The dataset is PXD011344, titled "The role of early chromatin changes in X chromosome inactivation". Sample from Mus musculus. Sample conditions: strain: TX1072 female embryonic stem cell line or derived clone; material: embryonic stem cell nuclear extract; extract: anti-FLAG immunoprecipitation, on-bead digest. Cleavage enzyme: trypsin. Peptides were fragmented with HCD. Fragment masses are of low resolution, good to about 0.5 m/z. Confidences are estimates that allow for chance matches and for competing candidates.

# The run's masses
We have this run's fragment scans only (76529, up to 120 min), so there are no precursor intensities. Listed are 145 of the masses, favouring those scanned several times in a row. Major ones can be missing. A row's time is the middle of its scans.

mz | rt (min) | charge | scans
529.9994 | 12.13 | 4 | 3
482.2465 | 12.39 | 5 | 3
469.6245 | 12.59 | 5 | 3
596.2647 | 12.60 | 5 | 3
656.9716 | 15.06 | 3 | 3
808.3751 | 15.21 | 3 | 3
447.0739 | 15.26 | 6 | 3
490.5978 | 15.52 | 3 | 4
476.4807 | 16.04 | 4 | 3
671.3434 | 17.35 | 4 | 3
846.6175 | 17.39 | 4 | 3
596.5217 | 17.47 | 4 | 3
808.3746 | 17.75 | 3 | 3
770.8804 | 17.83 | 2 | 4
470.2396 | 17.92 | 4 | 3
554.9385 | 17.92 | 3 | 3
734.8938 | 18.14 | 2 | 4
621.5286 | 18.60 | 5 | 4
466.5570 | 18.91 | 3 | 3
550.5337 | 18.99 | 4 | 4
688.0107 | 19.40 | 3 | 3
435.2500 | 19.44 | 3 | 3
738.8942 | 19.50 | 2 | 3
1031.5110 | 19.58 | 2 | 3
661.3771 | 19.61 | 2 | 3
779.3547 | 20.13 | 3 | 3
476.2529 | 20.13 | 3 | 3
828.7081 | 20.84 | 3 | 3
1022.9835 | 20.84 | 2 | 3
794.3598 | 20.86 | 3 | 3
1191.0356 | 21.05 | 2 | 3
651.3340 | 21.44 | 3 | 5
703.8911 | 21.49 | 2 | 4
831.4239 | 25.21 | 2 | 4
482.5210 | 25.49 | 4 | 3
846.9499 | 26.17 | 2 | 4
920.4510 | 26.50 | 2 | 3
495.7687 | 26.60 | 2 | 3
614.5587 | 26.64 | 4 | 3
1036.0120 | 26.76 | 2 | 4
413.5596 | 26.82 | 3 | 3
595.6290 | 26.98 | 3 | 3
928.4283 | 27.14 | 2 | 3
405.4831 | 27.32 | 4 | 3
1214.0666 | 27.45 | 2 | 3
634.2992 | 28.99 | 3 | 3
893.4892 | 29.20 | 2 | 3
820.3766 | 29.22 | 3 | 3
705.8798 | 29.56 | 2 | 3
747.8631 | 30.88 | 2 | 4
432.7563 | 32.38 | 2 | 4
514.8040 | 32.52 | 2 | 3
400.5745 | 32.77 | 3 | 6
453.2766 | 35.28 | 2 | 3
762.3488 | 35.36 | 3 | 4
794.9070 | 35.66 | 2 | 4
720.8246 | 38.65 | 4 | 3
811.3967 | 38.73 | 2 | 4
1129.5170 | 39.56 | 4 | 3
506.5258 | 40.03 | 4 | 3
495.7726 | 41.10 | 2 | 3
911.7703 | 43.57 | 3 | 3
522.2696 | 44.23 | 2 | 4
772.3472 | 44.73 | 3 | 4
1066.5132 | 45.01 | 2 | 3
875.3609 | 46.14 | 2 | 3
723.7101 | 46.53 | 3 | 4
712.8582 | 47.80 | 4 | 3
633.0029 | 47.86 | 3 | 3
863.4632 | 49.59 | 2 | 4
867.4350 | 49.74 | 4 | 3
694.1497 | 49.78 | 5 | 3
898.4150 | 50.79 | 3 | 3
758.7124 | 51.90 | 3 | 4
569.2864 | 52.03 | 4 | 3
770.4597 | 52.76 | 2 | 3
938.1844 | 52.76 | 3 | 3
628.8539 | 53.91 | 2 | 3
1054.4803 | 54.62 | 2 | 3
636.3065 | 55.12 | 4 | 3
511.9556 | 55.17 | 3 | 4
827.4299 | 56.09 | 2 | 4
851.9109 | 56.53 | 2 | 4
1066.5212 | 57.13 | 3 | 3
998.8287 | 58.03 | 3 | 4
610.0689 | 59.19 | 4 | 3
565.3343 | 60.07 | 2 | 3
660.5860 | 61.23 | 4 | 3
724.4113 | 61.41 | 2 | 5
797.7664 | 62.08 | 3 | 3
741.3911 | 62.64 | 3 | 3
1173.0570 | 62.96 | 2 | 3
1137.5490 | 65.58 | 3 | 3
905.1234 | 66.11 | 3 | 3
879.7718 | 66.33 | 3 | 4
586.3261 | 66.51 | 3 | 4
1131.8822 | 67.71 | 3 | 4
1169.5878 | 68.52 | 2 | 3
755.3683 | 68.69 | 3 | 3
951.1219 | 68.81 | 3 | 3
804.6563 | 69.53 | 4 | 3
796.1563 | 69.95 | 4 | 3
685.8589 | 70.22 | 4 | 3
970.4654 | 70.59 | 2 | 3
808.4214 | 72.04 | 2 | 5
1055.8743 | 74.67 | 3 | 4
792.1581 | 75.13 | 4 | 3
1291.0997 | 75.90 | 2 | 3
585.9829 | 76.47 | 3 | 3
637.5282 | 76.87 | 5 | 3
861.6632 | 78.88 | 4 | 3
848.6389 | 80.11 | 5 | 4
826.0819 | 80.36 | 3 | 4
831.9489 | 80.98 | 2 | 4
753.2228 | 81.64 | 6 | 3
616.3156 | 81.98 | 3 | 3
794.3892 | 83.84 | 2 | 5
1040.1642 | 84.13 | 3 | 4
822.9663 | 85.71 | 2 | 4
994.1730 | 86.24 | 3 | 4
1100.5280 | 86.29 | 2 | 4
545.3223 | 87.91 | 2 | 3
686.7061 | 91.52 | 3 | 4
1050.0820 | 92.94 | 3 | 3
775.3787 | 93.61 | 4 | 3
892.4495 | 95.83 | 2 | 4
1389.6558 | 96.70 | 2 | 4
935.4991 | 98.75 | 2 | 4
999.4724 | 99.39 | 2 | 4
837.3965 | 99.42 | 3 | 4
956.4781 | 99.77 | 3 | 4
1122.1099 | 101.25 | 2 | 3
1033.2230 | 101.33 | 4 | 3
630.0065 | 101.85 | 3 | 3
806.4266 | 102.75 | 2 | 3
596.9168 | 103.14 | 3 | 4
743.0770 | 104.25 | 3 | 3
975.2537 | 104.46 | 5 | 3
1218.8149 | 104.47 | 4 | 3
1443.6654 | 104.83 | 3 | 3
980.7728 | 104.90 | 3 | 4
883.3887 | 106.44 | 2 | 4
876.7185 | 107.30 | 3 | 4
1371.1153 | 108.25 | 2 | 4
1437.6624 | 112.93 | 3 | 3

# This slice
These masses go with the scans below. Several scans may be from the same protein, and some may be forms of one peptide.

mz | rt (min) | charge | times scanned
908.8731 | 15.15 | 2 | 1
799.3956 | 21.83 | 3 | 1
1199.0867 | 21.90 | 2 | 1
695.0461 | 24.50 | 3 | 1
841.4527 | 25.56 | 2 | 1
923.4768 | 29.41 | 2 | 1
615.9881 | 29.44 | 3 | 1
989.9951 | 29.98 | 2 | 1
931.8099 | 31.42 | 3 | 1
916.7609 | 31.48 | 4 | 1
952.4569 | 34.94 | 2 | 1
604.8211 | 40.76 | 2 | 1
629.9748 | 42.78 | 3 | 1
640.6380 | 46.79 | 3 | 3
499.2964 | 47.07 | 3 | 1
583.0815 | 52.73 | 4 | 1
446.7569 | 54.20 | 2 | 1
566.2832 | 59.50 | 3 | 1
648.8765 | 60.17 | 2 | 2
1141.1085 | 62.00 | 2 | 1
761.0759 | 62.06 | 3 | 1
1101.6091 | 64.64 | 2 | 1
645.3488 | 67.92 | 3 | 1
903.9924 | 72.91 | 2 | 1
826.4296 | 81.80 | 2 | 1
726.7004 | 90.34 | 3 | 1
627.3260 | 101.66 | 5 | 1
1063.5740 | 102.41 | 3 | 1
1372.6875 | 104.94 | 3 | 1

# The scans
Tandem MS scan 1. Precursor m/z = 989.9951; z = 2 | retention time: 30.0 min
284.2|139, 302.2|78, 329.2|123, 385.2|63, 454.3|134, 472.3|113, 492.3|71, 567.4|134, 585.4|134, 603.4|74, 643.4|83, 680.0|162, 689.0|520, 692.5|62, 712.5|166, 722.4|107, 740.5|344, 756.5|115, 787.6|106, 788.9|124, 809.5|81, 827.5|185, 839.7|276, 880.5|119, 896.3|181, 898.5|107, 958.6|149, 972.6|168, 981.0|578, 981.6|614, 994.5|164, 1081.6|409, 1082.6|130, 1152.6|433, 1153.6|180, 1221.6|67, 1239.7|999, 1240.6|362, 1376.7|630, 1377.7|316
What each peak is: [(329.2, "y(3) +GPR"), (492.3, "y(4) +Y"), (692.5, "y(6) +SL"), (994.5, "y(9) +SNT"), (1081.6, "y(10) +S"), (1152.6, "y(11) +A"), (1239.7, "y(12) +S"), (1376.7, "y(13) +H"), (689.0, "y(13)++"), (788.9, "y(15)++ +SL"), (839.7, "y(16)++ +T"), (896.3, "y(17)++ +L"), (302.2, "b(3) +TSL"), (603.4, "b(6) +TSL"), (740.5, "b(7) +H"), (827.5, "b(8) +S"), (898.5, "b(9) +A"), (1221.6, "y(12)-H2O"), (680.0, "y(13)-H2O++"), (284.2, "b(3)-H2O"), (385.2, "b(4)-H2O"), (472.3, "b(5)-H2O"), (585.4, "b(6)-H2O"), (722.4, "b(7)-H2O"), (809.5, "b(8)-H2O"), (880.5, "b(9)-H2O"), (712.5, "a(7)"), (981.0, "precursor-H2O++"), (1082.6, "y(10) M+1"), (1153.6, "y(11) M+1"), (1240.6, "y(12) M+1"), (1377.7, "y(13) M+1")]
Possible sequences:
#1 TSLTSLHSASSNTSLYGPR (confidence 99%)

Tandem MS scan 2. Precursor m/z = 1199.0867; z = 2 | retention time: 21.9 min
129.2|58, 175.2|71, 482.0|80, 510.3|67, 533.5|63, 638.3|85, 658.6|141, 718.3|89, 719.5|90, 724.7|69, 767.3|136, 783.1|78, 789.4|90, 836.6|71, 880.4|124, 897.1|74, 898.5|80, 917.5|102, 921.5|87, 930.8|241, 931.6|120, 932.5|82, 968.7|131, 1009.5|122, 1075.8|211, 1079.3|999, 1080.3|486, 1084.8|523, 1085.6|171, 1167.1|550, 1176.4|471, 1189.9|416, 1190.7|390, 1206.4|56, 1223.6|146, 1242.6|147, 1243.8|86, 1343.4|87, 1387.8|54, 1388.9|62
What each peak is: [(533.5, "y(4)"), (718.3, "y(6) +GQ"), (789.4, "y(7) +A"), (917.5, "y(8) +Q"), (1387.8, "y(12)"), (1084.8, "y(19)++"), (510.3, "b(5)"), (638.3, "b(6) +Q"), (767.3, "b(7) +E"), (880.4, "b(8) +L"), (1009.5, "b(9) +E"), (1223.6, "b(11) +TL"), (129.2, "y(1)-H2O"), (1206.4, "b(11)-NH3"), (1189.9, "precursor-H2O++")]
Possible sequences:
#1 LDGSHQELETLKQQAGQEQEK picked at isotope +1 (confidence 98%)

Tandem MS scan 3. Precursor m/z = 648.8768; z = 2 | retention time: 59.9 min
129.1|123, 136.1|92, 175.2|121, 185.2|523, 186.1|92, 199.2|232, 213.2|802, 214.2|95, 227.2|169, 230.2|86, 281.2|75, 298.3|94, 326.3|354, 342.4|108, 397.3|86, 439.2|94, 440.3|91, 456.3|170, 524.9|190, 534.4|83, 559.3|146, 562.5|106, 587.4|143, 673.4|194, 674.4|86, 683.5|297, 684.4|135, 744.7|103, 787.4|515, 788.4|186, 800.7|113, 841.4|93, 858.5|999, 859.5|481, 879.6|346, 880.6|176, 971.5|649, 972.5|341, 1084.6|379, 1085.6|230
What each peak is: [(175.2, "y(1) +R"), (456.3, "y(4) +PAL"), (559.3, "y(5) +C"), (673.4, "y(6) +N"), (787.4, "y(7) +N"), (858.5, "y(8) +A"), (971.5, "y(9) +L"), (1084.6, "y(10) +I"), (213.2, "b(2) +LV"), (326.3, "b(3) +I"), (841.4, "b(8)"), (185.2, "a(2)"), (298.3, "a(3)"), (439.2, "b(4) or y(4)-NH3"), (674.4, "y(6) M+1"), (788.4, "y(7) M+1"), (859.5, "y(8) M+1"), (972.5, "y(9) M+1"), (1085.6, "y(10) M+1")]
Possible sequences:
#1 LVILANNCPALR (confidence 99%)

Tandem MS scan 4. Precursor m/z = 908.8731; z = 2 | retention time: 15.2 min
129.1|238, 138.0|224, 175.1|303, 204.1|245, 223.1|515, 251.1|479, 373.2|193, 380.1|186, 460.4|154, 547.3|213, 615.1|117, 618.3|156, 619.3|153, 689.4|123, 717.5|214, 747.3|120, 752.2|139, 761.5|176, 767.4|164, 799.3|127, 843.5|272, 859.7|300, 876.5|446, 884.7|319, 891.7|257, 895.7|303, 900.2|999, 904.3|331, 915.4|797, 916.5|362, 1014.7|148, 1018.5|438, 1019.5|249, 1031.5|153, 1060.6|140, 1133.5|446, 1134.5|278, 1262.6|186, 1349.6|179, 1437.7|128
What each peak is: [(175.1, "y(1) +R"), (373.2, "y(3) +PT"), (460.4, "y(4) +S"), (547.3, "y(5) +S"), (618.3, "y(6) +A"), (689.4, "y(7) +A"), (915.4, "y(9) +PE"), (1018.5, "y(10) +C"), (1133.5, "y(11) +D"), (1262.6, "y(12) +E"), (1349.6, "y(13) +S"), (251.1, "b(2) +SY"), (380.1, "b(3) +E"), (223.1, "a(2)"), (916.5, "y(9) M+1"), (1019.5, "y(10) M+1"), (1134.5, "y(11) M+1")]
Possible sequences:
#1 SYESSEDCPEAASSPTR picked at isotope +1 (confidence 99%)

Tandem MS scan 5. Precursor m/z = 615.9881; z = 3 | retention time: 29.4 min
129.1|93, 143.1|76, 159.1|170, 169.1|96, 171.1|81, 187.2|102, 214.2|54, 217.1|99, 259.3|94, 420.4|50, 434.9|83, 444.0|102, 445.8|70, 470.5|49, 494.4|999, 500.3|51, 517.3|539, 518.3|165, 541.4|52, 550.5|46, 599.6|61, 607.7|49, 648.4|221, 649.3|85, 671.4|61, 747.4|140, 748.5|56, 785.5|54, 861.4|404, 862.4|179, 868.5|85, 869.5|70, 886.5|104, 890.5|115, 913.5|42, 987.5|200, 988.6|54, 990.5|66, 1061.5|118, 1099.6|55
What each peak is: [(420.4, "y(4)"), (517.3, "y(5) +P"), (259.3, "y(5)++"), (648.4, "y(6) +M"), (747.4, "y(7) +V"), (861.4, "y(8) +N"), (1061.5, "y(10) +TV"), (187.2, "b(2) +SV"), (671.4, "b(6)"), (785.5, "b(7) +N"), (886.5, "b(8) +T"), (444.0, "b(8)++"), (1099.6, "b(10) +VN"), (550.5, "b(10)++"), (500.3, "y(5)-NH3"), (169.1, "b(2)-H2O"), (868.5, "b(8)-H2O"), (434.9, "b(8)-H2O++"), (159.1, "a(2)"), (518.3, "y(5) M+1"), (649.3, "y(6) M+1"), (862.4, "y(8) M+1")]
Possible sequences:
#1 SVNKELNTVNVMPSASR (confidence 99%)

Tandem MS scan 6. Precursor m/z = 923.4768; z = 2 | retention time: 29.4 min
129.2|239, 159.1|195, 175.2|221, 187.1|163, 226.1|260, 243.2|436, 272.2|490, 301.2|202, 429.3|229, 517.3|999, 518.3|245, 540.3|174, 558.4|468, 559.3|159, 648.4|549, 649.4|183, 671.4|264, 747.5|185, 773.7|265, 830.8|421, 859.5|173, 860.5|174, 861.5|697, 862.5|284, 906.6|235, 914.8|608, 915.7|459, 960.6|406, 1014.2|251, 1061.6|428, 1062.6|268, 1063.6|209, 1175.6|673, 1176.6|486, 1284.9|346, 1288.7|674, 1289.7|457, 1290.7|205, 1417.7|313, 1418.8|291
The same neutral mass as scan 5, in a different charge state and at about the same time. Recurring here: scan 5's b(2), b(6), y(5), y(6), y(7), y(8) and y(10).
What each peak is: [(175.2, "y(1) +R"), (517.3, "y(5)"), (648.4, "y(6) +M"), (747.5, "y(7) +V"), (861.5, "y(8) +N"), (960.6, "y(9) +V"), (1061.6, "y(10) +T"), (1175.6, "y(11) +N"), (1288.7, "y(12) +L"), (1417.7, "y(13) +E"), (773.7, "y(14)++ +K"), (830.8, "y(15)++ +N"), (187.1, "b(2) +SV"), (301.2, "b(3) +N"), (429.3, "b(4) +K"), (558.4, "b(5) +E"), (671.4, "b(6) +L"), (540.3, "b(5)-H2O"), (159.1, "a(2)"), (914.8, "precursor-H2O++"), (518.3, "y(5) M+1"), (559.3, "b(5) M+1"), (649.4, "y(6) M+1"), (862.5, "y(8) M+1"), (1062.6, "y(10) M+1"), (1176.6, "y(11) M+1"), (1289.7, "y(12) M+1"), (1418.8, "y(13) M+1")]
Possible sequences:
#1 SVNKELNTVNVMPSASR (confidence 99%)

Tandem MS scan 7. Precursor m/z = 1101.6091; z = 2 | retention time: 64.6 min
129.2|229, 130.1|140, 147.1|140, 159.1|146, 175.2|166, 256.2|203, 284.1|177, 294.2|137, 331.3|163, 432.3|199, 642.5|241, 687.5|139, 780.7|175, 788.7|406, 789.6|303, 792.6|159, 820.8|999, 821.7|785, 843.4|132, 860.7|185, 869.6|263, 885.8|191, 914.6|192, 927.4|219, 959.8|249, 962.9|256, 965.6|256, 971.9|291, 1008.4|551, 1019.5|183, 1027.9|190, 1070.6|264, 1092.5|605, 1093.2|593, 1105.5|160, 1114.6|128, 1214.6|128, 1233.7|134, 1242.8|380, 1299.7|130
What each peak is: [(147.1, "y(1) +K"), (331.3, "y(3) +AL"), (432.3, "y(4) +T"), (642.5, "y(6) +PL"), (1114.6, "y(11)"), (860.7, "y(17)++"), (959.8, "y(19)++ +PT"), (1008.4, "y(20)++ +P"), (284.1, "b(2) +WP"), (780.7, "b(15)++"), (129.2, "y(1)-H2O"), (1070.6, "b(10)-NH3"), (256.2, "a(2)"), (885.8, "b(17)++ or b(8)-H2O"), (1092.5, "precursor-H2O++")]
Possible sequences:
#1 WPPTPAPRPSTSLGNPLTALK picked at isotope +1 (confidence 90%)

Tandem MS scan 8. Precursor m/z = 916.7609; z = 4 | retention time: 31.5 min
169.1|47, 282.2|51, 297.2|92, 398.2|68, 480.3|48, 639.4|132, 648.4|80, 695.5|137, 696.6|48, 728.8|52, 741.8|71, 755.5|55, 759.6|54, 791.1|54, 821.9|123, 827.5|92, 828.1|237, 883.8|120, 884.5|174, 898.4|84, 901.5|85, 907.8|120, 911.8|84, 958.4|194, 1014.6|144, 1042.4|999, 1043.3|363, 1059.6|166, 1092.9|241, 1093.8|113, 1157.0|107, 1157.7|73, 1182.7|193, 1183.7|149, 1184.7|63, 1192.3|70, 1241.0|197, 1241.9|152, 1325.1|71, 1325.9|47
What each peak is: [(901.5, "y(7)"), (958.4, "y(8) +G"), (1059.6, "y(9) +T"), (828.1, "y(23)+++"), (648.4, "b(11)++"), (884.5, "y(7)-NH3"), (1042.4, "y(9)-NH3"), (1043.3, "y(9)-NH3 M+1")]
Possible sequences:
#1 VLDREKTPELNLLLTATDGGKPELTGTVQLWVR picked at isotope +1 (confidence 90%)

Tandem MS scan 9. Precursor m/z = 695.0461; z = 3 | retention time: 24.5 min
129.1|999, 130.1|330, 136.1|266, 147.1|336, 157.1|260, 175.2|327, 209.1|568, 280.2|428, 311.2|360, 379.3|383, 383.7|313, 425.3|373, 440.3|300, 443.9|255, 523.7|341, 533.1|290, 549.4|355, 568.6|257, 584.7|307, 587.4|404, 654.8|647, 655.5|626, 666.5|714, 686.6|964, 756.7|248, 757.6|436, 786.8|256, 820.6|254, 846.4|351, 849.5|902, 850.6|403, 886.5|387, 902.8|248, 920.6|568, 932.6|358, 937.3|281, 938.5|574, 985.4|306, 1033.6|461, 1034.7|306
What each peak is: [(147.1, "y(1) +K"), (849.5, "y(9)"), (920.6, "y(10) +A"), (846.4, "y(17)++"), (902.8, "y(18)++ +L"), (938.5, "y(19)++ +A"), (209.1, "b(2) +AH"), (280.2, "b(3) +A"), (533.1, "b(10)++"), (666.5, "b(13)++ +VAP"), (129.1, "y(1)-H2O"), (850.6, "y(9) M+1")]
Possible sequences:
#1 AHALGGDWKQVAPAGAHVAVK (confidence 90%)

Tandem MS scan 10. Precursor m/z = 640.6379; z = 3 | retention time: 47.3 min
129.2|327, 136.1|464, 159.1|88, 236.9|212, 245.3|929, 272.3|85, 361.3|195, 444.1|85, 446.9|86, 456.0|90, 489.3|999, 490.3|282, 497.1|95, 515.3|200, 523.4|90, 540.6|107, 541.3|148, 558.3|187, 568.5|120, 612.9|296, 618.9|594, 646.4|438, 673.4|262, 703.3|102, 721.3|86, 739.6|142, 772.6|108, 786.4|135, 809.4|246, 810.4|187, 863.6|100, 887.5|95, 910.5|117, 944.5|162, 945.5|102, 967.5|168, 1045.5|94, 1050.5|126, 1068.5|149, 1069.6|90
What each peak is: [(489.3, "y(3) +WRK"), (245.3, "y(3)++"), (703.3, "y(11)++"), (515.3, "b(5)"), (646.4, "b(6) +M"), (910.5, "b(8) +YT"), (456.0, "b(8)++"), (967.5, "b(9) +G"), (1068.5, "b(10) +T"), (129.2, "y(1)-H2O"), (721.3, "y(5)-H2O"), (446.9, "b(8)-H2O++"), (1050.5, "b(10)-H2O"), (809.4, "b(7) or b(14)++"), (887.5, "b(15)++ or y(15)-H2O++"), (136.1, "imm. Y"), (159.1, "imm. W"), (490.3, "y(3) M+1"), (1069.6, "b(10) M+1")]
Possible sequences:
#1 KGTDIMYTGTLDC(diox)WRK (confidence 70%)
#2 KGTDIMYTGTLDCW(diox)RK (confidence 10%)

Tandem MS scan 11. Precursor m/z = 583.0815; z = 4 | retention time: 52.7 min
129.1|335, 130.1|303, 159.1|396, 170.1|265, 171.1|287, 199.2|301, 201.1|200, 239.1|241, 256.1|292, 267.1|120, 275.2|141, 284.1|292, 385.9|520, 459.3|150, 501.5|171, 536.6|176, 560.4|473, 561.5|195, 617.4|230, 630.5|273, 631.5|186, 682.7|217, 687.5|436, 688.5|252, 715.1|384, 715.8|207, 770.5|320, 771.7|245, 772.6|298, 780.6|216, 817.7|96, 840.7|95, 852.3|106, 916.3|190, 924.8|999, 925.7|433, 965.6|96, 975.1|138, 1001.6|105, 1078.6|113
What each peak is: [(275.2, "y(2) +KK"), (459.3, "y(4) +AL"), (560.4, "y(5) +T"), (770.5, "y(7) +PL"), (385.9, "y(7)++"), (840.7, "y(16)++"), (924.8, "y(18)++ +PA"), (975.1, "y(19)++ +T"), (284.1, "b(2) +WP"), (780.6, "b(15)++"), (129.1, "y(1)-H2O"), (256.1, "a(2)"), (715.1, "y(21)+++ or b(14)-NH3++"), (159.1, "imm. W"), (561.5, "y(5) M+1")]
Possible sequences:
#1 WPPTPAPRPSTSLGNPLTALKK (confidence 90%)

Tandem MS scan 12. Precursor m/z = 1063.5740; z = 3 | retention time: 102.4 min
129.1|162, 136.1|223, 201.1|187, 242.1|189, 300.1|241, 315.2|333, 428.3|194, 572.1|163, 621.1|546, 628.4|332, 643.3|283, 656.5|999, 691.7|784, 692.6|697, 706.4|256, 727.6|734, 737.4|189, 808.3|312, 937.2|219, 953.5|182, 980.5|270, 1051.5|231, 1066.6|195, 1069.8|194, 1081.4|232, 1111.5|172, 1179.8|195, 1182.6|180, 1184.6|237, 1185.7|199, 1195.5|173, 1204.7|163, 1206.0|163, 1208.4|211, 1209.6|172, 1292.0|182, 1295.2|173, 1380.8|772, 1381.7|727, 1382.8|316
What each peak is: [(315.2, "y(3) +PAK"), (428.3, "y(4) +L"), (628.4, "y(6) +AE"), (1184.6, "y(11)"), (1380.8, "y(13) +PV"), (300.1, "b(3) +NNA"), (1111.5, "b(11)"), (621.1, "b(12)++ +E"), (656.5, "b(13)++ +A"), (691.7, "b(14)++ +A"), (727.6, "b(15)++ +A"), (953.5, "b(19)++"), (129.1, "y(1)-H2O"), (201.1, "a(2)"), (1185.7, "y(11) M+1"), (1381.7, "y(13) M+1")]
Possible sequences:
#1 NNAVATKEVLAEAAAILEPVGLQEEAELPAK (confidence 90%)

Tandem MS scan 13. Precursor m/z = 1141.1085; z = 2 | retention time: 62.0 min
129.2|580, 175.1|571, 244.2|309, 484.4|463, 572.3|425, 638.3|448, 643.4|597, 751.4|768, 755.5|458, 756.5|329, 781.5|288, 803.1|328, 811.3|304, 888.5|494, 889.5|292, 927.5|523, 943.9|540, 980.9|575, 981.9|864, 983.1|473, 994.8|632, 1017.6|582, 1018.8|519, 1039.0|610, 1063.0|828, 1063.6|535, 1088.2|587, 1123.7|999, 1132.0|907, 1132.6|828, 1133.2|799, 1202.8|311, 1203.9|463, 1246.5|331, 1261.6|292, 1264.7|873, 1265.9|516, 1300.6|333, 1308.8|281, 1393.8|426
What each peak is: [(175.1, "y(1) +R"), (484.4, "y(4) +PLV"), (755.5, "y(7) +GLT"), (1264.7, "y(11)"), (1393.8, "y(12) +E"), (994.8, "y(18)++"), (1063.0, "y(19)++ +H"), (638.3, "b(7)"), (751.4, "b(8) +L"), (888.5, "b(9) +H"), (1017.6, "b(10) +E"), (129.2, "a(2)"), (1132.0, "precursor-H2O++"), (889.5, "b(9) M+1"), (1265.9, "y(11) M+1")]
Possible sequences:
#1 GVHGSSLLHEAQFYGLTPLVR (confidence 99%)

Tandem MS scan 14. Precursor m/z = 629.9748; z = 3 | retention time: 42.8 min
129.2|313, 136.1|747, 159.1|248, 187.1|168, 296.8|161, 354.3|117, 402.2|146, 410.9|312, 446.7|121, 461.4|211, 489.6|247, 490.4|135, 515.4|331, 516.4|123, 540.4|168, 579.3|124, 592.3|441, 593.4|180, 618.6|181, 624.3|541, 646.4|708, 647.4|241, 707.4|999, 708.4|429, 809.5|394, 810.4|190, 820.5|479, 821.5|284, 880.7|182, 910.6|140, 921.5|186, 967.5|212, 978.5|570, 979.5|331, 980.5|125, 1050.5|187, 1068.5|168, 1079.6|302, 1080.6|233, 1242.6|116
What each peak is: [(592.3, "y(4)"), (296.8, "y(4)++"), (707.4, "y(5) +D"), (354.3, "y(5)++"), (820.5, "y(6) +L"), (410.9, "y(6)++"), (921.5, "y(7) +T"), (461.4, "y(7)++"), (978.5, "y(8) +G"), (1079.6, "y(9) +T"), (540.4, "y(9)++"), (1242.6, "y(10) +Y"), (880.7, "y(15)++"), (402.2, "b(4)"), (515.4, "b(5) +I"), (646.4, "b(6) +M"), (809.5, "b(7) +Y"), (910.6, "b(8) +T"), (967.5, "b(9) +G"), (1068.5, "b(10) +T"), (129.2, "y(1)-H2O"), (446.7, "b(8)-H2O++"), (1050.5, "b(10)-H2O"), (624.3, "precursor-H2O+++"), (136.1, "imm. Y"), (159.1, "imm. W"), (516.4, "b(5) M+1"), (593.4, "y(4) M+1"), (647.4, "b(6) M+1"), (708.4, "y(5) M+1"), (810.4, "b(7) M+1"), (821.5, "y(6) M+1"), (979.5, "y(8) M+1"), (1080.6, "y(9) M+1")]
Possible sequences:
#1 KGTDIMYTGTLDCWRK (confidence 99%)

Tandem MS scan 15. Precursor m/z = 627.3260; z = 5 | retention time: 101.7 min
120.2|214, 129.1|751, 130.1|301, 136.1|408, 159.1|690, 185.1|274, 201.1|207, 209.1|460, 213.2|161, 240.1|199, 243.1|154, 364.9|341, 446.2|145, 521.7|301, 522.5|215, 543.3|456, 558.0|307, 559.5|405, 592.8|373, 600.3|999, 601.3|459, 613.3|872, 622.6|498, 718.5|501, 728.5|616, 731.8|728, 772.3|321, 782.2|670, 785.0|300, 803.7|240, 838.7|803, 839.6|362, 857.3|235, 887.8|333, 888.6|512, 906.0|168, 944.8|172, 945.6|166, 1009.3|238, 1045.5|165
What each peak is: [(446.2, "y(4)"), (543.3, "y(5) +P"), (600.3, "y(6) +G"), (728.5, "y(7) +K"), (364.9, "y(7)++"), (857.3, "y(8) +E"), (558.0, "y(10)++ +AW"), (622.6, "y(11)++ +E"), (785.0, "y(14)++ +LVL"), (772.3, "y(20)+++"), (209.1, "b(2) +AH"), (782.2, "b(14)++"), (521.7, "b(14)+++"), (838.7, "b(15)++ +L"), (559.5, "b(15)+++"), (887.8, "b(16)++ +V"), (944.8, "b(17)++ +L"), (1009.3, "b(18)++ +E"), (136.1, "imm. Y"), (159.1, "imm. W"), (601.3, "y(6) M+1")]
Possible sequences:
#1 AHGDEGLHVDRLVYLVLEAWEKGPCPAR picked at isotope +2 (confidence 90%)

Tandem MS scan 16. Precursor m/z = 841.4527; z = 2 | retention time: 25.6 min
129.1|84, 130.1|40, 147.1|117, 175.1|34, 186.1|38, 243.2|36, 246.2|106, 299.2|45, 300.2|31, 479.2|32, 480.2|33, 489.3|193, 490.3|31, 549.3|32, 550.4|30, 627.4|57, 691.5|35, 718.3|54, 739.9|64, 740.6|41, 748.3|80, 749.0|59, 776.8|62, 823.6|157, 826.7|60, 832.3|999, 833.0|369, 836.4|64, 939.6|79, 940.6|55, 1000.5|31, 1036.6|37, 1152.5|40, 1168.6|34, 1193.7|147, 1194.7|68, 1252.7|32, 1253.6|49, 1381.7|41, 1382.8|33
What each peak is: [(175.1, "y(1) +R"), (489.3, "y(5)"), (823.6, "b(8)"), (1193.7, "b(11) +VRD"), (939.6, "y(9)-NH3"), (1168.6, "y(11)-NH3"), (1381.7, "y(13)-NH3"), (480.2, "b(5)-NH3"), (832.3, "precursor-H2O++"), (490.3, "y(5) M+1"), (940.6, "y(9)-NH3 M+1"), (1194.7, "b(11) M+1"), (1382.8, "y(13)-NH3 M+1")]
Possible sequences:
#1 VSPNVTQPVRDLGSGR (confidence 90%)

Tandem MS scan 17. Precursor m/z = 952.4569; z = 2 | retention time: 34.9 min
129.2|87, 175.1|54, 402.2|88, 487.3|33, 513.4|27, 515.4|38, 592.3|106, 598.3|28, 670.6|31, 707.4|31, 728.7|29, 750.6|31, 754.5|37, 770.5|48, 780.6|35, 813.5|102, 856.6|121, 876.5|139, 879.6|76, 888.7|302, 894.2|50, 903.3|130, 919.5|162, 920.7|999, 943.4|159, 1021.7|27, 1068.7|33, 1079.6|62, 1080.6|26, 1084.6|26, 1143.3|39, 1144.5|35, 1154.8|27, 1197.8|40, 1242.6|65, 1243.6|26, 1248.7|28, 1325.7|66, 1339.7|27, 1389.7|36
Compared with scan 14, the neutral mass is about 16.00 Da heavier. The peaks in common include that scan's b(4), b(5), y(4), y(5), y(9) and y(10). Moved by the same mass, divided by the ion's charge: that scan's b(10) to 1084.6, y(15)++ to 888.7.
What each peak is: [(592.3, "y(4)"), (707.4, "y(5) +D"), (1079.6, "y(9)"), (1242.6, "y(10) +Y"), (1389.7, "y(11) +M(ox)"), (888.7, "y(15)++"), (402.2, "b(4)"), (515.4, "b(5) +I"), (1084.6, "b(10)"), (1197.8, "b(11) +L"), (129.2, "y(1)-H2O"), (487.3, "a(5)"), (943.4, "precursor-H2O++"), (1080.6, "y(9) M+1"), (1243.6, "y(10) M+1")]
Possible sequences:
#1 KGTDIM(ox)YTGTLDCWRK (confidence 99%)

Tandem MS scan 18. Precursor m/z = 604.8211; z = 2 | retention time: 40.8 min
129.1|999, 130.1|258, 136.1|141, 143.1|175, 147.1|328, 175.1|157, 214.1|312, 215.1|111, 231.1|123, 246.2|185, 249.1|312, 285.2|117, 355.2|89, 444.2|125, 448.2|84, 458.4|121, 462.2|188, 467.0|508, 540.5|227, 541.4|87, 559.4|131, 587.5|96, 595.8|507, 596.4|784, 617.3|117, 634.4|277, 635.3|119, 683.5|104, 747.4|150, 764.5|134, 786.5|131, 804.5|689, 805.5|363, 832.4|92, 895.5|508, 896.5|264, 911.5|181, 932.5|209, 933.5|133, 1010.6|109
What each peak is: [(147.1, "y(1) +K"), (246.2, "y(2) +V"), (634.4, "y(6)"), (804.5, "y(8) +GL"), (932.5, "y(9) +K"), (467.0, "y(9)++"), (540.5, "y(10)++ +F"), (129.1, "y(1)-H2O"), (559.4, "y(5)-H2O"), (617.3, "y(6)-NH3"), (786.5, "y(8)-H2O"), (832.4, "b(8)-H2O"), (249.1, "a(2)"), (444.2, "b(4)-H2O or y(4)-H2O"), (462.2, "y(4) or b(4)"), (747.4, "y(7) or b(7)"), (595.8, "precursor-H2O++"), (635.3, "y(6) M+1"), (805.5, "y(8) M+1"), (933.5, "y(9) M+1")]
Possible sequences:
#1 EFKGLGDCLVK (confidence 99%)

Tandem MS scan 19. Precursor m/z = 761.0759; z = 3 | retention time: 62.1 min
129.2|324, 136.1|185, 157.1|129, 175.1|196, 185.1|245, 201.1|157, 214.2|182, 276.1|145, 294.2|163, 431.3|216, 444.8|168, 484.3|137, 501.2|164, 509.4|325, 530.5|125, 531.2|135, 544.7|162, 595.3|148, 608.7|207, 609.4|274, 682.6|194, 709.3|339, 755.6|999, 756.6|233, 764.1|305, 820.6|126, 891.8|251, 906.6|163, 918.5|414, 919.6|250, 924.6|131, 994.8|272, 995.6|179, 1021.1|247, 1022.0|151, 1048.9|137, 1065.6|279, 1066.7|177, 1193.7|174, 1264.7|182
The same neutral mass as scan 13, at another charge and at about the same time. Recurring here: that scan's y(1), y(4), y(11) and y(18)++.
What each peak is: [(175.1, "y(1) +R"), (484.3, "y(4) +PLV"), (918.5, "y(8)"), (1065.6, "y(9) +F"), (1193.7, "y(10) +Q"), (1264.7, "y(11) +A"), (994.8, "y(18)++"), (709.3, "y(19)+++ +H"), (157.1, "b(2) +GV"), (294.2, "b(3) +H"), (444.8, "b(9)++"), (509.4, "b(10)++ +E"), (544.7, "b(11)++ +A"), (608.7, "b(12)++ +Q"), (682.6, "b(13)++ +F"), (764.1, "b(14)++ +Y"), (276.1, "b(3)-H2O"), (129.2, "a(2)"), (136.1, "imm. Y"), (919.6, "y(8) M+1"), (1066.7, "y(9) M+1")]
Possible sequences:
#1 GVHGSSLLHEAQFYGLTPLVR (confidence 99%)

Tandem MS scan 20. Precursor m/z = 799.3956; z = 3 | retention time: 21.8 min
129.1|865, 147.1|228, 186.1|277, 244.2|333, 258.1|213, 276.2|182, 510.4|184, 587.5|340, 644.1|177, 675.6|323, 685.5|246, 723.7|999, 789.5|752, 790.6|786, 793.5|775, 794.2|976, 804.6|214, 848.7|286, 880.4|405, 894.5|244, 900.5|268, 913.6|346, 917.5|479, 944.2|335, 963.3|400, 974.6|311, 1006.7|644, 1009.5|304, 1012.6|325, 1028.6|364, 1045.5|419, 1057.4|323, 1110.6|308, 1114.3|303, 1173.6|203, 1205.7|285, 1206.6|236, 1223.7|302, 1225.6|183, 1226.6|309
What each peak is: [(147.1, "y(1) +K"), (276.2, "y(2) +E"), (789.5, "y(7)"), (917.5, "y(8) +Q"), (1045.5, "y(9) +Q"), (1173.6, "y(10) +K"), (587.5, "y(10)++"), (644.1, "y(11)++ +L"), (944.2, "y(16)++"), (1012.6, "y(17)++ +H"), (675.6, "y(17)+++"), (723.7, "y(19)+++ +GS"), (510.4, "b(5)"), (1009.5, "b(9)"), (1110.6, "b(10) +T"), (1223.7, "b(11) +L"), (804.6, "b(14)++ +KQQ"), (129.1, "y(1)-H2O"), (900.5, "y(8)-NH3"), (1028.6, "y(9)-NH3"), (685.5, "y(12)-H2O++"), (1205.7, "b(11)-H2O"), (258.1, "a(3) or y(2)-H2O"), (880.4, "b(8) or y(15)++"), (793.5, "precursor-H2O+++"), (1206.6, "b(11)-H2O M+1")]
Possible sequences:
#1 LDGSHQELETLKQQAGQEQEK (confidence 99%)

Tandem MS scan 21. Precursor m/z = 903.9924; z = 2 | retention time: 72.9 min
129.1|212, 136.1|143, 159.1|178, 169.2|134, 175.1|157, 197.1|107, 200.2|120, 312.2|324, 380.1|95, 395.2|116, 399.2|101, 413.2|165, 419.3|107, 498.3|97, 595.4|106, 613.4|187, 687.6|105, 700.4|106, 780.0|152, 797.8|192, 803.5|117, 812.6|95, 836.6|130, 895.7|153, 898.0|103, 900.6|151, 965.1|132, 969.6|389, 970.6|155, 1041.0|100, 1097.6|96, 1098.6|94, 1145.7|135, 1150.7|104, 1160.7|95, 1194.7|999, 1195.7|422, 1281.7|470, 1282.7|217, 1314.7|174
What each peak is: [(175.1, "y(1) +R"), (419.3, "y(3) +PF"), (700.4, "y(6) +PAL"), (969.6, "y(9) +PAT"), (1097.6, "y(11) +GA"), (1194.7, "y(12) +P"), (1281.7, "y(13) +S"), (197.1, "b(2) +PV"), (312.2, "b(3) +D"), (413.2, "b(4) +T"), (613.4, "b(6) +LS"), (395.2, "b(4)-H2O"), (595.4, "b(6)-H2O"), (169.2, "a(2)"), (498.3, "a(5)"), (970.6, "y(9) M+1"), (1195.7, "y(12) M+1"), (1282.7, "y(13) M+1")]
Possible sequences:
#1 PVDTLSPGAPATPALPFR (confidence 99%)

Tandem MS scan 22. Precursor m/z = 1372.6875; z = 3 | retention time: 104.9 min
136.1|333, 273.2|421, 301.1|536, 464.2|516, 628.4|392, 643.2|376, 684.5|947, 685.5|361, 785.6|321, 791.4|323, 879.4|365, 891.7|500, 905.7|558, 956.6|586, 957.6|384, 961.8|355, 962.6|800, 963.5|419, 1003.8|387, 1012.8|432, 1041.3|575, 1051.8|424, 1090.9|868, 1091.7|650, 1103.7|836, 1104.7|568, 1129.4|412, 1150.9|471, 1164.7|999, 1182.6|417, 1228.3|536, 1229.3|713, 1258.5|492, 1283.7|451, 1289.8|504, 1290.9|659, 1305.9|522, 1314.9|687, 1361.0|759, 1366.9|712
What each peak is: [(684.5, "y(6)"), (785.6, "y(7) +T"), (956.6, "y(9) +GN"), (1103.7, "y(10) +F"), (1289.8, "y(12) +SV"), (301.1, "b(2) +NW"), (464.2, "b(3) +Y"), (1129.4, "b(9)"), (905.7, "b(15)++"), (1012.8, "b(17)++ +IT"), (1041.3, "b(18)++ +G"), (1090.9, "b(19)++ +V"), (1228.3, "b(22)++ +FGA"), (273.2, "a(2)"), (136.1, "imm. Y"), (685.5, "y(6) M+1"), (957.6, "y(9) M+1"), (1104.7, "y(10) M+1")]
Possible sequences:
#1 NWYQGDNHNKPMNPLITGVFGATAGAASVFGNTPLDVIK picked at isotope +1 (confidence 35%)
#2 NWYQGDN(deam)HNKPMNPLITGVFGATAGAASVFGNTPLDVIK (confidence 20%)
#3 NWYQGDNHNKPMN(deam)PLITGVFGATAGAASVFGNTPLDVIK (confidence 10%)
#4 NWYQ(deam)GDNHNKPMNPLITGVFGATAGAASVFGNTPLDVIK (confidence 10%)

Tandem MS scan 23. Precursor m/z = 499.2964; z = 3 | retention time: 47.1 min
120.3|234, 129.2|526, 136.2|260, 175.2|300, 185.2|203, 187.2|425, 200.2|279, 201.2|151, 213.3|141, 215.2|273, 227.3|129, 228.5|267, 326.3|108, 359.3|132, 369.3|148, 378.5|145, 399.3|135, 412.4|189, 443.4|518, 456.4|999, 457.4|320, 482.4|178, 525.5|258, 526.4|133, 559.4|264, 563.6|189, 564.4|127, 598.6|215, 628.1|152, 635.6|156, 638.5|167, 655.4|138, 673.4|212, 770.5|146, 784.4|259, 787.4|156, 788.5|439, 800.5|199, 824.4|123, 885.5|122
Against scan 3, this peptide measures about 199.13 Da heavier. Shared peaks include that scan's y(1), y(4), y(5), y(6) and y(7). Moved by the same mass: scan 3's b(3) to 525.5 (b(5) here).
What each peak is: [(175.2, "y(1) +R"), (359.3, "y(3) +AL"), (456.4, "y(4) +P"), (559.4, "y(5) +C"), (673.4, "y(6) +N"), (787.4, "y(7) +N"), (200.2, "b(2) +AK"), (525.5, "b(5) +LVI"), (638.5, "b(6) +L"), (770.5, "y(7)-NH3"), (412.4, "b(4) or b(8)++"), (457.4, "y(4) M+1")]
Possible sequences:
#1 AKLVILANNCPALR (confidence 99%)

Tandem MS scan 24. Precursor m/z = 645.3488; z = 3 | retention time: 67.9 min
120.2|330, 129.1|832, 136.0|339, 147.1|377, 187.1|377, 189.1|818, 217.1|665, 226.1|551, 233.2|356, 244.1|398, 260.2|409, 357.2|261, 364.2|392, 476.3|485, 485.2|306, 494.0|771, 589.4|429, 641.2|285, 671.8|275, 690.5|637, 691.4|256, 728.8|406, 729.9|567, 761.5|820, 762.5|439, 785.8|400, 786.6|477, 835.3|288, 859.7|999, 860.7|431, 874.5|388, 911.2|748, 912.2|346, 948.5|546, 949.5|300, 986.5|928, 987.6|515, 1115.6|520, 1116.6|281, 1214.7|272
What each peak is: [(147.1, "y(1) +K"), (260.2, "y(2) +I"), (476.3, "y(4) +SE"), (589.4, "y(5) +I"), (690.5, "y(6) +T"), (761.5, "y(7) +A"), (986.5, "y(9) +PQ"), (494.0, "y(9)++"), (1115.6, "y(10) +E"), (1214.7, "y(11) +V"), (671.8, "y(12)++ +K"), (859.7, "y(15)++ +FLD"), (911.2, "y(16)++ +C"), (217.1, "b(2) +LC"), (364.2, "b(3) +F"), (948.5, "b(8)"), (129.1, "y(1)-H2O"), (189.1, "a(2)"), (120.2, "imm. F"), (691.4, "y(6) M+1"), (762.5, "y(7) M+1"), (949.5, "b(8) M+1"), (987.6, "y(9) M+1"), (1116.6, "y(10) M+1")]
Possible sequences:
#1 LCFLDKVEPQATISEIK (confidence 99%)

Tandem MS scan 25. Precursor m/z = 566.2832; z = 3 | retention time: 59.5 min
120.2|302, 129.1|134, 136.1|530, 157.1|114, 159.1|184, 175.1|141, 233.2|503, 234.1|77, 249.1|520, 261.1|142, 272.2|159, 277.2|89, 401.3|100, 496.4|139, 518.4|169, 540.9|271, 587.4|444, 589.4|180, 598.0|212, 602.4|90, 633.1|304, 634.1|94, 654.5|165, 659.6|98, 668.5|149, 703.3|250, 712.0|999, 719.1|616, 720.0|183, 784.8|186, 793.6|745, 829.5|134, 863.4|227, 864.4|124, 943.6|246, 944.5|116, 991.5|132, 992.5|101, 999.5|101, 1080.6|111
What each peak is: [(175.1, "y(1) +R"), (272.2, "y(2) +P"), (518.4, "y(4) +FV"), (863.4, "y(7) +DDD"), (991.5, "y(8) +K"), (496.4, "y(8)++"), (589.4, "y(9)++ +W"), (633.1, "y(10)++ +S"), (668.5, "y(11)++ +A"), (719.1, "y(12)++ +T"), (261.1, "b(2) +FL"), (157.1, "y(1)-H2O"), (659.6, "y(11)-H2O++"), (233.2, "a(2)"), (120.2, "imm. F"), (159.1, "imm. W"), (864.4, "y(7) M+1"), (992.5, "y(8) M+1")]
Possible sequences:
#1 FLTASWKDDDFVPR (confidence 99%)

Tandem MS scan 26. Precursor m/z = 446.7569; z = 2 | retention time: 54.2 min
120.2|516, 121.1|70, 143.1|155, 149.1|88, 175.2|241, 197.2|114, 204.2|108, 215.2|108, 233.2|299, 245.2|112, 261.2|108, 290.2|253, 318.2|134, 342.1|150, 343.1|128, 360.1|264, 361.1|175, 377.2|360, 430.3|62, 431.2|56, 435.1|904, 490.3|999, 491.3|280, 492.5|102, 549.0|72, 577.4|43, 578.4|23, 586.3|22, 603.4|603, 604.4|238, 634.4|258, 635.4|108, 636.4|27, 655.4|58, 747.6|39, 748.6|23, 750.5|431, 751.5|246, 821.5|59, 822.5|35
What each peak is: [(175.2, "y(1) +R"), (377.2, "y(3) +AM"), (490.3, "y(4) +L"), (603.4, "y(5) +L"), (750.5, "y(6) +F"), (821.5, "y(7) +A"), (143.1, "b(2) +AA"), (290.2, "b(3) +F"), (586.3, "y(5)-NH3"), (120.2, "imm. F"), (491.3, "y(4) M+1"), (604.4, "y(5) M+1"), (751.5, "y(6) M+1"), (822.5, "y(7) M+1")]
Possible sequences:
#1 AAFLLAMR (confidence 99%)

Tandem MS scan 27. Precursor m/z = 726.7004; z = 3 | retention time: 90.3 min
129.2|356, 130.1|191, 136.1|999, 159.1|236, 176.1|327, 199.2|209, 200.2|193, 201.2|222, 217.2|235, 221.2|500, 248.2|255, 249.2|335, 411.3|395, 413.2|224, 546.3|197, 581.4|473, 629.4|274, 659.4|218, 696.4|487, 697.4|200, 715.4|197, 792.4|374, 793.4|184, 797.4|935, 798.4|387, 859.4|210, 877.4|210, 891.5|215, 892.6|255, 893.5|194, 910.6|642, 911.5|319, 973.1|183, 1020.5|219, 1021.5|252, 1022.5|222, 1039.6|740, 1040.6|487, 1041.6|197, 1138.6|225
What each peak is: [(248.2, "y(2) +TK"), (411.3, "y(3) +Y"), (581.4, "y(5) +GL"), (696.4, "y(6) +D"), (797.4, "y(7) +T"), (910.6, "y(8) +L"), (1039.6, "y(9) +E"), (1138.6, "y(10) +V"), (249.2, "b(2) +FT"), (877.4, "b(8)"), (129.2, "y(1)-H2O"), (892.6, "y(8)-H2O"), (1021.5, "y(9)-H2O"), (859.4, "b(8)-H2O"), (221.2, "a(2)"), (136.1, "imm. Y"), (697.4, "y(6) M+1"), (798.4, "y(7) M+1"), (911.5, "y(8) M+1")]
Possible sequences:
#1 FTPTLTSEYVELTDGLYTK (confidence 99%)

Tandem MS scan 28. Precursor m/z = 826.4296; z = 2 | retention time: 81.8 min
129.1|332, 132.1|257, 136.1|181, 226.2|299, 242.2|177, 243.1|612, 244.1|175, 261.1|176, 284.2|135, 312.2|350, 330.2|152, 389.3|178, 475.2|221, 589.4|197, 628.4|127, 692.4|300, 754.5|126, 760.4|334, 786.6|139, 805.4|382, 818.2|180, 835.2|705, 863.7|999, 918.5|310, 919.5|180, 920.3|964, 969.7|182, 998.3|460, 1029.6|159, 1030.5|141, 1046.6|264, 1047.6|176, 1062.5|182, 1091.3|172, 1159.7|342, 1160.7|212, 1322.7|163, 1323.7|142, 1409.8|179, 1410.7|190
What each peak is: [(261.1, "y(2) +NK"), (389.3, "y(3) +Q"), (589.4, "y(5) +SL"), (692.4, "y(6) +C"), (805.4, "y(7) +L"), (918.5, "y(8) +L"), (1046.6, "y(9) +Q"), (1159.7, "y(10) +L"), (1322.7, "y(11) +Y"), (1409.8, "y(12) +S"), (243.1, "b(2) +NQ"), (330.2, "b(3) +S"), (129.1, "y(1)-H2O"), (1029.6, "y(9)-NH3"), (760.4, "y(13)-H2O++"), (226.2, "b(2)-NH3"), (312.2, "b(3)-H2O"), (475.2, "b(4)-H2O"), (818.2, "precursor-NH3++"), (136.1, "imm. Y"), (919.5, "y(8) M+1"), (1047.6, "y(9) M+1"), (1160.7, "y(10) M+1"), (1323.7, "y(11) M+1"), (1410.7, "y(12) M+1")]
Possible sequences:
#1 NQSYLQLLCSLQNK (confidence 99%)

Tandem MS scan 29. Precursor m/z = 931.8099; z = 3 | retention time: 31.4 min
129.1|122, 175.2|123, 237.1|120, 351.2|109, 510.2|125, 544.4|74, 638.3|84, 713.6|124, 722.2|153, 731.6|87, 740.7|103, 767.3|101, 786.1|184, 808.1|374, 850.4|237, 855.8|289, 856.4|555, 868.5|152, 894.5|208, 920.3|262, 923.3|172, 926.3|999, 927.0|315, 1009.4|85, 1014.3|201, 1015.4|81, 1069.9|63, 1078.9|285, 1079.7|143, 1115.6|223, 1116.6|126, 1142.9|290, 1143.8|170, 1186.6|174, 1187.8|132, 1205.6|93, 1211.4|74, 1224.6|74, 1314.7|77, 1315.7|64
Compared with scan 20, the neutral mass is about 397.24 Da heavier. Shared peaks include scan 20's b(5) and b(9). Moved by the same mass, divided by the ion's charge: scan 20's y(1) to 544.4 (y(4) here), y(7) to 1186.6 (y(10) here), y(8) to 1314.7 (y(11) here), y(10)++ to 786.1 (y(13)++ here), y(16)++ to 1142.9 (y(19)++ here).
What each peak is: [(175.2, "y(1) +R"), (544.4, "y(4) +KLQ"), (1115.6, "y(9)"), (1186.6, "y(10) +A"), (1314.7, "y(11) +Q"), (722.2, "y(12)++ +Q"), (786.1, "y(13)++ +K"), (1014.3, "y(17)++"), (1078.9, "y(18)++ +E"), (1142.9, "y(19)++ +Q"), (1211.4, "y(20)++ +H"), (808.1, "y(20)+++"), (855.8, "y(22)+++ +GS"), (894.5, "y(23)+++ +D"), (510.2, "b(5)"), (638.3, "b(6) +Q"), (767.3, "b(7) +E"), (1009.4, "b(9) +LE"), (740.7, "b(13)++"), (868.5, "b(16)++ +QAG"), (1205.6, "b(11)-H2O"), (731.6, "b(13)-H2O++"), (1116.6, "y(9) M+1"), (1187.8, "y(10) M+1"), (1315.7, "y(11) M+1")]
Possible sequences:
#1 LDGSHQELETLKQQAGQEQEKLQR (confidence 99%)

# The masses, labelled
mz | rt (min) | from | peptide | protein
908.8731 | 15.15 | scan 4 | SYESSEDCPEAASSPTR picked at isotope +1 | Alkbh5
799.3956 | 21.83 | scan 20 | LDGSHQELETLKQQAGQEQEK | Zwint
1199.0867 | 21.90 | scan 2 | LDGSHQELETLKQQAGQEQEK picked at isotope +1 | Zwint
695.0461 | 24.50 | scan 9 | AHALGGDWKQVAPAGAHVAVK | Nol9
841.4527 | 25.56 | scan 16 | VSPNVTQPVRDLGSGR | Nol9
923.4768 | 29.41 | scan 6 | SVNKELNTVNVMPSASR | Cul7
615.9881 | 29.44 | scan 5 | SVNKELNTVNVMPSASR | Cul7
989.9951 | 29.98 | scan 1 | TSLTSLHSASSNTSLYGPR | Shkbp1
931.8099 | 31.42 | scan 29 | LDGSHQELETLKQQAGQEQEKLQR | Zwint
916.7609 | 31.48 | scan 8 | VLDREKTPELNLLLTATDGGKPELTGTVQLWVR picked at isotope +1 | -
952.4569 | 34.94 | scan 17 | KGTDIM(ox)YTGTLDCWRK | Slc25a5
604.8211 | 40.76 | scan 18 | EFKGLGDCLVK | Slc25a5
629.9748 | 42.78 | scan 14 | KGTDIMYTGTLDCWRK | Slc25a5
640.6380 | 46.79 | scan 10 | KGTDIMYTGTLDC(diox)WRK (site uncertain) | Slc25a5
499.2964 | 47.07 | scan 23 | AKLVILANNCPALR | Rpl30
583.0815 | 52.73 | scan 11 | WPPTPAPRPSTSLGNPLTALKK | Shkbp1
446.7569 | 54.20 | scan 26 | AAFLLAMR | Cul7
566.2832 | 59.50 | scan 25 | FLTASWKDDDFVPR | Cul7
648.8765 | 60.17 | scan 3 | LVILANNCPALR | Rpl30
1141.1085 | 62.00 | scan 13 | GVHGSSLLHEAQFYGLTPLVR | Shkbp1
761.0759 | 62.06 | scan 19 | GVHGSSLLHEAQFYGLTPLVR | Shkbp1
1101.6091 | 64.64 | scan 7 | WPPTPAPRPSTSLGNPLTALK picked at isotope +1 | Shkbp1
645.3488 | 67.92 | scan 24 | LCFLDKVEPQATISEIK | Tecr
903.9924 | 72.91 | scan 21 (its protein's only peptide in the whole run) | PVDTLSPGAPATPALPFR | Fam110a (rests on one peptide)
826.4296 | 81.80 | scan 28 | NQSYLQLLCSLQNK | Zwint
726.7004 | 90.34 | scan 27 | FTPTLTSEYVELTDGLYTK | Nol9
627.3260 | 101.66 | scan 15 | AHGDEGLHVDRLVYLVLEAWEKGPCPAR picked at isotope +2 | Cul7
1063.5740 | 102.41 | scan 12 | NNAVATKEVLAEAAAILEPVGLQEEAELPAK | Zwint
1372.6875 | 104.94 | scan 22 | NWYQGDNHNKPMNPLITGVFGATAGAASVFGNTPLDVIK picked at isotope +1 (only a guess) | Slc25a1, if the peptide is right

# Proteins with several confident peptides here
- Scans 1, 7, 11, 13 and 19: 4 peptides of SH3KBP1-binding protein 1 (Shkbp1, Q6P7W2). These scans cover residues 88-108, 624-642 and 676-697 of its 704 residues.
- Scans 2, 12, 20, 28 and 29: 4 peptides of Outer kinetochore KNL1 complex subunit ZWINT (Zwint, Q9CQU5). These scans cover residues 13-43 and 190-227 of its 252 residues.
- Scans 3 and 23: 2 peptides of Large ribosomal subunit protein eL30 (Rpl30, P62889). These scans cover residues 43-56 of its 115 residues.
- Scans 5, 6, 15, 25 and 26: 4 peptides of Cullin-7 (Cul7, Q8VE73). These scans cover residues 894-910, 1137-1150, 1170-1177 and 1568-1595 of its 1689 residues.
- Scans 9, 16 and 27: 3 peptides of Polynucleotide 5'-hydroxyl-kinase NOL9 (Nol9, Q3TZX8). These scans cover residues 55-75, 127-142 and 457-475 of its 714 residues.
- Scans 10, 14, 17 and 18: 2 peptides of ADP/ATP translocase 2 (Slc25a5, P51881). These scans cover residues 153-163 and 245-260 of its 298 residues.